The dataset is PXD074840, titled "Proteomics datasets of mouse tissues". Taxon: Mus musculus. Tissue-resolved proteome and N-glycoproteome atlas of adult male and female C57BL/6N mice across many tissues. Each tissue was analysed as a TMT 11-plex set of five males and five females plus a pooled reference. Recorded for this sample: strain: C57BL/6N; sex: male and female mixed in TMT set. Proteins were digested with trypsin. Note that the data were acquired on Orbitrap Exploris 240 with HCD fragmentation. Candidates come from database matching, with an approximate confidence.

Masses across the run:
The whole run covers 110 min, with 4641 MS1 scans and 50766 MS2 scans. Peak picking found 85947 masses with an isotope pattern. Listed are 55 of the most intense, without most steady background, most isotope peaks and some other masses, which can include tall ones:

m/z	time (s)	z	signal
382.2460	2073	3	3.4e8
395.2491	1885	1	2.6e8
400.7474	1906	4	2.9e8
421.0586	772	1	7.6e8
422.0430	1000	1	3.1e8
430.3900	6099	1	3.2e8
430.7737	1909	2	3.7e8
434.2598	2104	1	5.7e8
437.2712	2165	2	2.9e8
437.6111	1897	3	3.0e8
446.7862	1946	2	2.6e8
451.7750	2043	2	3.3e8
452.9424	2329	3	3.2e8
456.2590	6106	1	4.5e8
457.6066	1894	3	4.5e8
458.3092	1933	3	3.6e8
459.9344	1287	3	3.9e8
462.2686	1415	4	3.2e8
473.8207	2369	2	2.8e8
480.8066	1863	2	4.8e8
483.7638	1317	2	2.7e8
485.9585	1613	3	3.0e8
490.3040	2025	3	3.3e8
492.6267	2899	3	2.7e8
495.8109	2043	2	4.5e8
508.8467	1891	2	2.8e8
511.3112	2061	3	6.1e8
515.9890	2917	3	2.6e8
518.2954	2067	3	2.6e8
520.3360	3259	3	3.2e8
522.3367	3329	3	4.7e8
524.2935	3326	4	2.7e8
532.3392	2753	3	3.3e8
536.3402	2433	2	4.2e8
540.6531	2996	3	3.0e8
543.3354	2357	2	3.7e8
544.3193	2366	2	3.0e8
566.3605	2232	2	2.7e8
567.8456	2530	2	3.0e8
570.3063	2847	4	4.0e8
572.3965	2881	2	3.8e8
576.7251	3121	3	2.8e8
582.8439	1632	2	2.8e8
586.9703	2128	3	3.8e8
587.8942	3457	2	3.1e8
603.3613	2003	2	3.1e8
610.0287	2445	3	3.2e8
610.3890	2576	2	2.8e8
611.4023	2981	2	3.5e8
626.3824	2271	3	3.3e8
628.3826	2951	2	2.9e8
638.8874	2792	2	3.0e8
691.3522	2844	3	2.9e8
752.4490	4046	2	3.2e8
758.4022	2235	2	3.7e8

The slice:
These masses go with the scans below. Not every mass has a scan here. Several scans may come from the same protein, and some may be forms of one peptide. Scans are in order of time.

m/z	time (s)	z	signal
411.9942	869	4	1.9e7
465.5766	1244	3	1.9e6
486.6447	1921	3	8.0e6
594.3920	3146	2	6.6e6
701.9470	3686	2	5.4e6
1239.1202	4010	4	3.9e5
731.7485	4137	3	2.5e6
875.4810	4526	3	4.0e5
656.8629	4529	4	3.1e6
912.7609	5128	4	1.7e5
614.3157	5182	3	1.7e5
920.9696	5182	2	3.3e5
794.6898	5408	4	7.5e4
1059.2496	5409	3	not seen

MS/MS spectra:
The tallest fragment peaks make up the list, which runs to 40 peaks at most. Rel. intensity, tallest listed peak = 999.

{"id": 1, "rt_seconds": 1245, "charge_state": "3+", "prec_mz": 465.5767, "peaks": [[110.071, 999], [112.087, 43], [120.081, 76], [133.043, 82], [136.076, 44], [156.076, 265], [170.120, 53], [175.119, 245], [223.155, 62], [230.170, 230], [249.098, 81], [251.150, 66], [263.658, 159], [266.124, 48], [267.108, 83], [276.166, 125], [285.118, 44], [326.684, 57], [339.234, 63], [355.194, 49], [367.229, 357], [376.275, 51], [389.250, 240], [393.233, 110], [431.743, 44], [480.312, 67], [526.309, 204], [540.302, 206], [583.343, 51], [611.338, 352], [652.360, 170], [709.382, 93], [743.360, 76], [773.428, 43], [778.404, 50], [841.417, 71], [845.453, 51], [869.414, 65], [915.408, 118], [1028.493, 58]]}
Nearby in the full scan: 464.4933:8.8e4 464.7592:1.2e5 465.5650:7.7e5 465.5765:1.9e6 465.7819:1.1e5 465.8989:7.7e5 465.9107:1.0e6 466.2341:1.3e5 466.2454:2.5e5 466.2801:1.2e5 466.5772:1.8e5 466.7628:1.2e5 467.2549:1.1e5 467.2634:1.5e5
Shortlist:
  [TMT6plex]-HIGDGC[Carbamidomethyl]HLTR - very strong, 99%
Protein: Thiol S-methyltransferase TMT1B (Tmt1b, Q9DD20)
Marked peaks: imm(H) (110.071) | imm(R-NH3) (112.087) | imm(C(cam)) (133.043) | y1 (175.119) | internal-HL-CO (223.155) | intact tag (230.170) | internal-HL (251.150) | y4(2+) (263.658) | y2 (276.166) | b4(2+) (326.684) | a1 (339.234) | b5(2+) (355.194) | b1 (367.229) | y3 (389.250) | b2 (480.312) | y4 (526.309) | b4 (652.360) | b5 (709.382) | y6 (743.360) | a6 (841.417) | b6 (869.414) | y8 (915.408) | y9 (1028.493)

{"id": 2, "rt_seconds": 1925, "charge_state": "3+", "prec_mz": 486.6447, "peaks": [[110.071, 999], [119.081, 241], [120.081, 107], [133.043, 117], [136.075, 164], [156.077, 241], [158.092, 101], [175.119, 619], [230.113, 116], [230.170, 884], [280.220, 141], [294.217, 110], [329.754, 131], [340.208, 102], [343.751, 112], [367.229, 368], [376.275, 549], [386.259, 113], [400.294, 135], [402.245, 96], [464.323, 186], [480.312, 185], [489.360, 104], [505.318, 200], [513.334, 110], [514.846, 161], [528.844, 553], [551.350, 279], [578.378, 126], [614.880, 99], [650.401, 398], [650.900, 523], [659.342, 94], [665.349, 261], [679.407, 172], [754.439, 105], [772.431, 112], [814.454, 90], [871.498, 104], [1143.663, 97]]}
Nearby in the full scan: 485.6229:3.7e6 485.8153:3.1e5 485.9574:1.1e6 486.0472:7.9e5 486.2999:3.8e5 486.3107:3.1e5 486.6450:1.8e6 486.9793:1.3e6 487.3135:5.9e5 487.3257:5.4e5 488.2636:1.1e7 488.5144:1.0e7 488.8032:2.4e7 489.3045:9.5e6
Shortlist:
  [TMT6plex]-K[TMT6plex]VLQEVQR - very strong, 99%
Protein: Thiol S-methyltransferase TMT1B (Tmt1b, Q9DD20)
Marked peaks: y1-NH3 (158.092) | y1 (175.119) | intact tag (230.170) | b1(2+) (294.217) | b2(2+) (343.751) | b3(2+) (400.294) | y3 (402.245) | b4(2+) (464.323) | b5(2+) (528.844) | b6(2+) (578.378) | y5 (659.342) | y6 (772.431) | y7 (871.498)

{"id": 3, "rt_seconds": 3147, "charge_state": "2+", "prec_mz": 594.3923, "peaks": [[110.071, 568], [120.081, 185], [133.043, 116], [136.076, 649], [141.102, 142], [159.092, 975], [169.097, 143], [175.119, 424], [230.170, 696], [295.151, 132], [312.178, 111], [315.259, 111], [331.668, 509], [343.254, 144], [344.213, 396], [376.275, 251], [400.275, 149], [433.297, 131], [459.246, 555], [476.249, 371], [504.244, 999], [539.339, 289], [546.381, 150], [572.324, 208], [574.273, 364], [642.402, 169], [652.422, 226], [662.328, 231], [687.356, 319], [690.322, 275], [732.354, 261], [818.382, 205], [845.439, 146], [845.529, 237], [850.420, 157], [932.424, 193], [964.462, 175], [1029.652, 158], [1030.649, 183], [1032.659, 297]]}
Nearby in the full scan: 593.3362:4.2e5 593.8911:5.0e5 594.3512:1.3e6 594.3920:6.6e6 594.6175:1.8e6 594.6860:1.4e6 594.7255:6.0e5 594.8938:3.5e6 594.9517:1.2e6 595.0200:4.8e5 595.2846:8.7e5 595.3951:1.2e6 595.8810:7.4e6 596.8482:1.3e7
Shortlist:
  [TMT6plex]-LGLELGK[TMT6plex] - strong, 90%
Protein: Ribose-phosphate pyrophosphokinase 1 (Prps1, Q9D7G0) (or a close relative)
Marked peaks: intact tag (230.170) | a1 (315.259) | b1 (343.254) | y1 (376.275) | b2 (400.275) | y2 (433.297) | y3 (546.381) | b4 (642.402) | y6 (845.529)
Another precursor seems to contribute: [TMT6plex]-NC[Carbamidomethyl]WQNYLDFHR, charge 3, m/z 594.62; its peaks: y1 (175.119) | y2 (312.178) | y3 (459.246) | b2 (504.244) | y4 (574.273) | y5 (687.356) | b3 (690.322) | b4 (818.382) | y6 (850.420) | b5 (932.424) | y7 (964.462)

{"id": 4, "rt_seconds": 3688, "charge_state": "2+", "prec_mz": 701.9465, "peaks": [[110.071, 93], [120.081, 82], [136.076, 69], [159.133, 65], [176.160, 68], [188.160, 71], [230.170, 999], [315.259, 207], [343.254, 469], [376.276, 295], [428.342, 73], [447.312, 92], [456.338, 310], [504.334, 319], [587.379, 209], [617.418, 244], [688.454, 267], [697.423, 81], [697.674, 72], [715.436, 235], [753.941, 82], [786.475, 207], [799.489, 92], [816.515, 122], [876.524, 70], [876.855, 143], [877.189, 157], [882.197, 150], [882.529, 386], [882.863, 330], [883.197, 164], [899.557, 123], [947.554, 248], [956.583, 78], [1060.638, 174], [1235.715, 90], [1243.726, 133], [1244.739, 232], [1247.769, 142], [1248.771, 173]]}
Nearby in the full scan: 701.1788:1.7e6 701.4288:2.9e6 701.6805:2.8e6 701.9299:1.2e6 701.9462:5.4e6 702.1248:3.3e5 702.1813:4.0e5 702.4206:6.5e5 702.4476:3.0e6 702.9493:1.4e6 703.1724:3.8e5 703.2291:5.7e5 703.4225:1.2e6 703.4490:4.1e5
Shortlist:
  [TMT6plex]-LIMQALGAK[TMT6plex] - very strong, 99%
Protein: Renin-1 (Ren1, P06281) (or a close relative)
Marked peaks: intact tag (230.170) | a1 (315.259) | b1 (343.254) | y1 (376.276) | a2 (428.342) | y2 (447.312) | b2 (456.338) | y3 (504.334) | b3 (587.379) | y4 (617.418) | y5 (688.454) | b4-H2O (697.423) | b4 (715.436) | b5 (786.475) | y6-NH3 (799.489) | y6 (816.515) | b6-NH3 (882.529) | b6 (899.557) | y7 (947.554) | b7 (956.583) | y8 (1060.638)

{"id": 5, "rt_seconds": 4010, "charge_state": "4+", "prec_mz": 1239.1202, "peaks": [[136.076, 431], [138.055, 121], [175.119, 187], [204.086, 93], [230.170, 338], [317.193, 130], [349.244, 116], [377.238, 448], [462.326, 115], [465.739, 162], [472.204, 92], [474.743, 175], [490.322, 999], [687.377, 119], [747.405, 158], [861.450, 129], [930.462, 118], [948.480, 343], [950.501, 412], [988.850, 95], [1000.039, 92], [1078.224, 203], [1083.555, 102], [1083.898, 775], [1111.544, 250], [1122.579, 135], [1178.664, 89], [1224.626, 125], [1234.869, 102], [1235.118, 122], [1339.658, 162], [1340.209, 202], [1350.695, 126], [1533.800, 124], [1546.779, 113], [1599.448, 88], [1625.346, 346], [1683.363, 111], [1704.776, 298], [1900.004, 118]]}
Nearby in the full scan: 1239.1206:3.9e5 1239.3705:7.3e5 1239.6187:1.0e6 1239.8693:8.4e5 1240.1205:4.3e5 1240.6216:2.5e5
Shortlist:
  [TMT6plex]-FLPC[Carbamidomethyl]NSYIDSYDPSTGEVYC[Carbamidomethyl]K[TMT6plex]VPNSGK[TMT6plex]EEIEAAVEAAR - strong, 90%
Protein: 2-aminomuconic semialdehyde dehydrogenase (Aldh8a1, Q8BH00)
Marked peaks: imm(Y) (136.076) | y1 (175.119) | intact tag (230.170) | y3 (317.193) | a1 (349.244) | b1 (377.238) | a2 (462.326) | internal-PSTGE (472.204) | b2 (490.322) | y7 (687.377) | b4 (747.405) | b5 (861.450) | b6-H2O (930.462) | b6 (948.480) | y16(2+) (950.501) | y23(3+) (988.850) | y17(2+) (1000.039) | a7 (1083.555) | y26(3+) (1083.898) | b7 (1111.544) | y18(2+) (1178.664) | b8 (1224.626) | prec-NH3(4+) (1234.869) | prec-NH3(4+)+i (1235.118) | b9 (1339.658) | y20(2+) (1340.209) | y26(2+) (1625.346) | b12 (1704.776) | y16 (1900.004)

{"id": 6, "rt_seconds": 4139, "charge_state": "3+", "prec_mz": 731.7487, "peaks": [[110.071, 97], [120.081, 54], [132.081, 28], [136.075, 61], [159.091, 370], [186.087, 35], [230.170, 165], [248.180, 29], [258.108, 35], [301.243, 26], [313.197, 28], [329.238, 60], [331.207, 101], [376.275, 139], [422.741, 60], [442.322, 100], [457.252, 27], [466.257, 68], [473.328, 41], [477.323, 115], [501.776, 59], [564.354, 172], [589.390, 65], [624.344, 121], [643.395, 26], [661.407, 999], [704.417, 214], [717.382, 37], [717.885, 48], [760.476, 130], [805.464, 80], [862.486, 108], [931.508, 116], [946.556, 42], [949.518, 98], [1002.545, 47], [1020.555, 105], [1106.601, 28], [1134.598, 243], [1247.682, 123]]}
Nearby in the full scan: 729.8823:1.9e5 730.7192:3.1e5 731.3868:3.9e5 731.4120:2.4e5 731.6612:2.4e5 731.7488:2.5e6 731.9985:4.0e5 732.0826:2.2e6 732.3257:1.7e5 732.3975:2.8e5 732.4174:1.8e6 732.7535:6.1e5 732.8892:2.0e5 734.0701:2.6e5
Shortlist:
  [TMT6plex]-VIFDTGSANLWVPSTK[TMT6plex] - very strong, 99%
Protein: Renin-1 (Ren1, P06281) (or a close relative)
Marked peaks: imm(F) (120.081) | imm(W) (159.091) | internal-AN (186.087) | intact tag (230.170) | a1 (301.243) | b1 (329.238) | y4(2+) (331.207) | y1 (376.275) | b2 (442.322) | y2 (477.323) | y3 (564.354) | b3 (589.390) | y4-H2O (643.395) | y4 (661.407) | b4 (704.417) | y5 (760.476) | b5 (805.464) | b6 (862.486) | b7-H2O (931.508) | y6 (946.556) | b7 (949.518) | b8-H2O (1002.545) | b8 (1020.555) | a9 (1106.601) | b9 (1134.598) | b10 (1247.682)

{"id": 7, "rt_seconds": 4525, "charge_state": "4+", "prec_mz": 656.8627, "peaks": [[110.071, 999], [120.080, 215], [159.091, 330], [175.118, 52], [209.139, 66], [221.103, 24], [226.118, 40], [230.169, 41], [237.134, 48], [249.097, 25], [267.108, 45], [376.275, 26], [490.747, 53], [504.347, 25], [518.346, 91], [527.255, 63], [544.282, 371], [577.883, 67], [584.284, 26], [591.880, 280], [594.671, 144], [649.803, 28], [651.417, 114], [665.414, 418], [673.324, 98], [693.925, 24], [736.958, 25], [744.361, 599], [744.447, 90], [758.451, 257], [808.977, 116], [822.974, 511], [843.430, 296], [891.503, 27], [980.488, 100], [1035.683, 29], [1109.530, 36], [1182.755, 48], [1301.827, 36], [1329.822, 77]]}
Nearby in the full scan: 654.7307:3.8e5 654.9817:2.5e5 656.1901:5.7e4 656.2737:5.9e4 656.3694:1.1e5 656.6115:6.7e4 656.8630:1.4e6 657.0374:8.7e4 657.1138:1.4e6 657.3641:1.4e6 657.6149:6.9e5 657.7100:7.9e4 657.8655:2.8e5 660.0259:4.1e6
Shortlist:
  [TMT6plex]-VLRPGGLLFFWEHVAEPQGSR - very strong, 99%
Protein: Thiol S-methyltransferase TMT1B (Tmt1b, Q9DD20)
Marked peaks: imm(H) (110.071) | imm(F) (120.080) | imm(W) (159.091) | y1 (175.118) | internal-HV-CO (209.139) | internal-PQ (226.118) | intact tag (230.169) | internal-HV (237.134) | internal-EH-H2O (249.097) | internal-EH (267.108) | y9(2+) (490.747) | b8(2+) (518.346) | y5-NH3 (527.255) | y5 (544.282) | b9(2+) (591.880) | b13(3+) (594.671) | b10(2+) (665.414) | y6 (673.324) | y7 (744.361) | b11(2+) (758.451) | b12(2+) (822.974) | y8 (843.430) | b13(2+) (891.503) | y9 (980.488) | b8 (1035.683) | y10 (1109.530) | b9 (1182.755) | a10 (1301.827) | b10 (1329.822)

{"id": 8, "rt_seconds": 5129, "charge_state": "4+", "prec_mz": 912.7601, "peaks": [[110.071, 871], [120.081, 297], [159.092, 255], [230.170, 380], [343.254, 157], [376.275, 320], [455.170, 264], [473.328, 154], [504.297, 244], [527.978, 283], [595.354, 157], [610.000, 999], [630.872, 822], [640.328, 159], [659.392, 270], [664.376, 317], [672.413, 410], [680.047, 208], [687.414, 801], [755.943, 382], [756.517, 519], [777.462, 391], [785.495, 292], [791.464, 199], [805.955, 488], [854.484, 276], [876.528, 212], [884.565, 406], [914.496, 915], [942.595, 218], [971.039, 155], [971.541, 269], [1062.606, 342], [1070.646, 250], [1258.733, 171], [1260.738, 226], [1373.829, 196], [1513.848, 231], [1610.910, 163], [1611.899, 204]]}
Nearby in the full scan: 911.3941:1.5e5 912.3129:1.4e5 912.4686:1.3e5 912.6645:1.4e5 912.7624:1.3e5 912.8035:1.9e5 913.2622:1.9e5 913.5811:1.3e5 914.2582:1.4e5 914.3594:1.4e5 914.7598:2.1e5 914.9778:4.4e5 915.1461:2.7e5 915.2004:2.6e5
Shortlist:
  [TMT6plex]-DK[TMT6plex]LC[Carbamidomethyl]TLALHAMDIPPPTGPVWVLGATFIR - very strong, 99%
Protein: Renin-1 (Ren1, P06281)
Marked peaks: imm(H) (110.071) | imm(F) (120.081) | imm(W) (159.092) | intact tag (230.170) | internal-HAMD (455.170) | b9(3+) (504.297) | b10(3+) (527.978) | b6(2+) (595.354) | b12(3+) (610.000) | b7(2+) (630.872) | y6 (664.376) | b14(3+) (680.047) | b8(2+) (687.414) | b9(2+) (755.943) | y7 (777.462) | b10(2+) (791.464) | y15(2+) (805.955) | y16(2+) (854.484) | y8 (876.528) | b12(2+) (914.496) | b13(2+) (971.039) | b13(2+)+i (971.541) | y9 (1062.606) | y11 (1258.733) | b7 (1260.738) | b8 (1373.829) | y14 (1513.848) | y15 (1610.910) | y15+i (1611.899)
Another precursor seems to contribute: [TMT6plex]-ILTDIVWPVIAK[TMT6plex], charge 2, m/z 913.58; its peaks: y1 (376.275) | b4 (672.413) | y5 (756.517) | b5 (785.495) | b6 (884.565) | y6 (942.595) | b7 (1070.646)

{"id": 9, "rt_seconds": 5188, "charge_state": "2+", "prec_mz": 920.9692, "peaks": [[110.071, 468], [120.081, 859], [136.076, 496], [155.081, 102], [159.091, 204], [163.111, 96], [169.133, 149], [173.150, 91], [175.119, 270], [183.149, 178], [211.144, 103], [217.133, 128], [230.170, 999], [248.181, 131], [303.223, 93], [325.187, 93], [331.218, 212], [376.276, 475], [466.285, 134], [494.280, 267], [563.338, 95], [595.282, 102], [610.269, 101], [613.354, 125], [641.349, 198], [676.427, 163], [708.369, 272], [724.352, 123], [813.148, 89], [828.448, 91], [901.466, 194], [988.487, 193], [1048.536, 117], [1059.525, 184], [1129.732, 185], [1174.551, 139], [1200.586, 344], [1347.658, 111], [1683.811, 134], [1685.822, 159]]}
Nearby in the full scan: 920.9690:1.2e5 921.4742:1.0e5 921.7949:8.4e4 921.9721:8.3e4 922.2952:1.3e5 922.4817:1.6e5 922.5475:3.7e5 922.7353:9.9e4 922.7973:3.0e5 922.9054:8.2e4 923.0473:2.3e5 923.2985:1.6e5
Shortlist:
  [TMT6plex]-TYFPYFMAMLTAR - very strong, 99%
Protein: Thiol S-methyltransferase TMT1B (Tmt1b, Q9DD20)
Marked peaks: imm(F) (120.081) | imm(Y) (136.076) | y1 (175.119) | intact tag (230.170) | a1 (303.223) | b1 (331.218) | a2 (466.285) | b2 (494.280) | internal-PYFMA (610.269) | a3 (613.354) | b3 (641.349) | b5 (901.466) | b6 (1048.536) | y10 (1200.586) | y11 (1347.658)

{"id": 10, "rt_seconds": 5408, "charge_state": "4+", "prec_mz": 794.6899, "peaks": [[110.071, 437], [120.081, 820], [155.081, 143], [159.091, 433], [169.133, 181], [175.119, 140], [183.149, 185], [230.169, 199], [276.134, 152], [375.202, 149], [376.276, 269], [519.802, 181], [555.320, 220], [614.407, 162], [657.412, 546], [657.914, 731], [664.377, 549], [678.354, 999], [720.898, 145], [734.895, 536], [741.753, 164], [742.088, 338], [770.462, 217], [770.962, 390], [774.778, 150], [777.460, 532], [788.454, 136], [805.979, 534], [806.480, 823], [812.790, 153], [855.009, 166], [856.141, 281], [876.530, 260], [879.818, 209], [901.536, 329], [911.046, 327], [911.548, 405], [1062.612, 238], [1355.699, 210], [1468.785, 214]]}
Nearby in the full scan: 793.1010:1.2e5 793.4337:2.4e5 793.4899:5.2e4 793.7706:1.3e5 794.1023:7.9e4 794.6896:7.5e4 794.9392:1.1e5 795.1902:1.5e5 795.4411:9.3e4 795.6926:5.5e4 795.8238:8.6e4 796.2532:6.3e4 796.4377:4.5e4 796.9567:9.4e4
Compared with scan 8, the neutral mass is about 472.28 Da lighter. Recurring here: that scan's y6, y7, y8 and y9. Shifted by that mass, divided by the ion's charge: that scan's b7 to 788.454 (b5 here), b8 to 901.536 (b6 here), b9(2+) to 519.802 (b7(2+) here), b10(2+) to 555.320 (b8(2+) here), b12(2+) to 678.354 (b10(2+) here).
Shortlist:
  [TMT6plex]-LC[Carbamidomethyl]TLALHAMDIPPPTGPVWVLGATFIR - strong, 90%
Protein: Renin-1 (Ren1, P06281)
Marked peaks: imm(H) (110.071) | imm(F) (120.081) | internal-GP (155.081) | imm(W) (159.091) | y1 (175.119) | intact tag (230.169) | b7(2+) (519.802) | b8(2+) (555.320) | y6 (664.377) | b10(2+) (678.354) | b11(2+) (734.895) | y7 (777.460) | b5 (788.454) | y8 (876.530) | b6 (901.536) | y9 (1062.612) | b10 (1355.699) | b11 (1468.785)

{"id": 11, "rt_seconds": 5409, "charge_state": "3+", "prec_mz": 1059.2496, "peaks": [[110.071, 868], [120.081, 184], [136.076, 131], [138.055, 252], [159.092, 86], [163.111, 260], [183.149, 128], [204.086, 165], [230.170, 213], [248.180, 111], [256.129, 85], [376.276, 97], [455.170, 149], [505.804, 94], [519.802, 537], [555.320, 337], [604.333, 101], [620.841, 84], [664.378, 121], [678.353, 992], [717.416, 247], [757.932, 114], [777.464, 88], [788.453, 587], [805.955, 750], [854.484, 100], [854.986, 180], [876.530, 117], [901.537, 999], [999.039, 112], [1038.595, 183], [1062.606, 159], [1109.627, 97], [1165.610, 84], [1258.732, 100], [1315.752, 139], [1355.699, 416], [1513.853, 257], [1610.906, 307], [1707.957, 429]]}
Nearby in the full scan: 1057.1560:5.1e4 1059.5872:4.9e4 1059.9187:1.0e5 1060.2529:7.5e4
Same neutral mass as scan 10, in a different charge state and at about the same time. The peaks in common include that scan's b7(2+), b8(2+), b10, b10(2+), y6, y7, y8 and y9.
Shortlist:
  [TMT6plex]-LC[Carbamidomethyl]TLALHAMDIPPPTGPVWVLGATFIR - very strong, 99%
Protein: Renin-1 (Ren1, P06281)
Marked peaks: imm(H) (110.071) | imm(F) (120.081) | imm(W) (159.092) | intact tag (230.170) | internal-PTG (256.129) | internal-HAMD (455.170) | b7(2+) (519.802) | b8(2+) (555.320) | b3 (604.333) | b9(2+) (620.841) | y6 (664.378) | b10(2+) (678.353) | b4 (717.416) | y7 (777.464) | b5 (788.453) | y15(2+) (805.955) | y16(2+) (854.484) | y16(2+)+i (854.986) | y8 (876.530) | b6 (901.537) | b17-H2O(2+) (999.039) | b7 (1038.595) | y9 (1062.606) | b8 (1109.627) | y11 (1258.732) | y12 (1315.752) | b10 (1355.699) | y14 (1513.853) | y15 (1610.906) | y16 (1707.957)

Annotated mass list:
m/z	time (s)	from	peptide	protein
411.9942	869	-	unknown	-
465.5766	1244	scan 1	[TMT6plex]-HIGDGC[Carbamidomethyl]HLTR	Tmt1b
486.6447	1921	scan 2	[TMT6plex]-K[TMT6plex]VLQEVQR	Tmt1b
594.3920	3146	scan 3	[TMT6plex]-LGLELGK[TMT6plex]	Prps1 (or a close relative)
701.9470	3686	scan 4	[TMT6plex]-LIMQALGAK[TMT6plex]	Ren1 (or a close relative)
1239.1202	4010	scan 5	[TMT6plex]-FLPC[Carbamidomethyl]NSYIDSYDPSTGEVYC[Carbamidomethyl]K[TMT6plex]VPNSGK[TMT6plex]EEIEAAVEAAR	Aldh8a1
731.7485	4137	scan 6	[TMT6plex]-VIFDTGSANLWVPSTK[TMT6plex]	Ren1 (or a close relative)
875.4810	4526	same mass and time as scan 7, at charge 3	[TMT6plex]-VLRPGGLLFFWEHVAEPQGSR	Tmt1b
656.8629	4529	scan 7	[TMT6plex]-VLRPGGLLFFWEHVAEPQGSR	Tmt1b
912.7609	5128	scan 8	[TMT6plex]-DK[TMT6plex]LC[Carbamidomethyl]TLALHAMDIPPPTGPVWVLGATFIR	Ren1
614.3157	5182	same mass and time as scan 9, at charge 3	[TMT6plex]-TYFPYFMAMLTAR	Tmt1b
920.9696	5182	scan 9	[TMT6plex]-TYFPYFMAMLTAR	Tmt1b
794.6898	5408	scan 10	[TMT6plex]-LC[Carbamidomethyl]TLALHAMDIPPPTGPVWVLGATFIR	Ren1
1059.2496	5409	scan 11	[TMT6plex]-LC[Carbamidomethyl]TLALHAMDIPPPTGPVWVLGATFIR	Ren1

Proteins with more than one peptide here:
- Scans 1, 2, 7 and 9: 4 peptides of Thiol S-methyltransferase TMT1B (Tmt1b, Q9DD20). These scans cover residues 34-46, 155-183 and 197-206 of its 244 residues.
- Scans 4, 6, 8, 10 and 11: 4 peptides of Renin-1 (Ren1, P06281). These scans cover residues 99-114, 302-310 and 355-383 of its 402 residues. 2 of the peptides could also come from a close relative.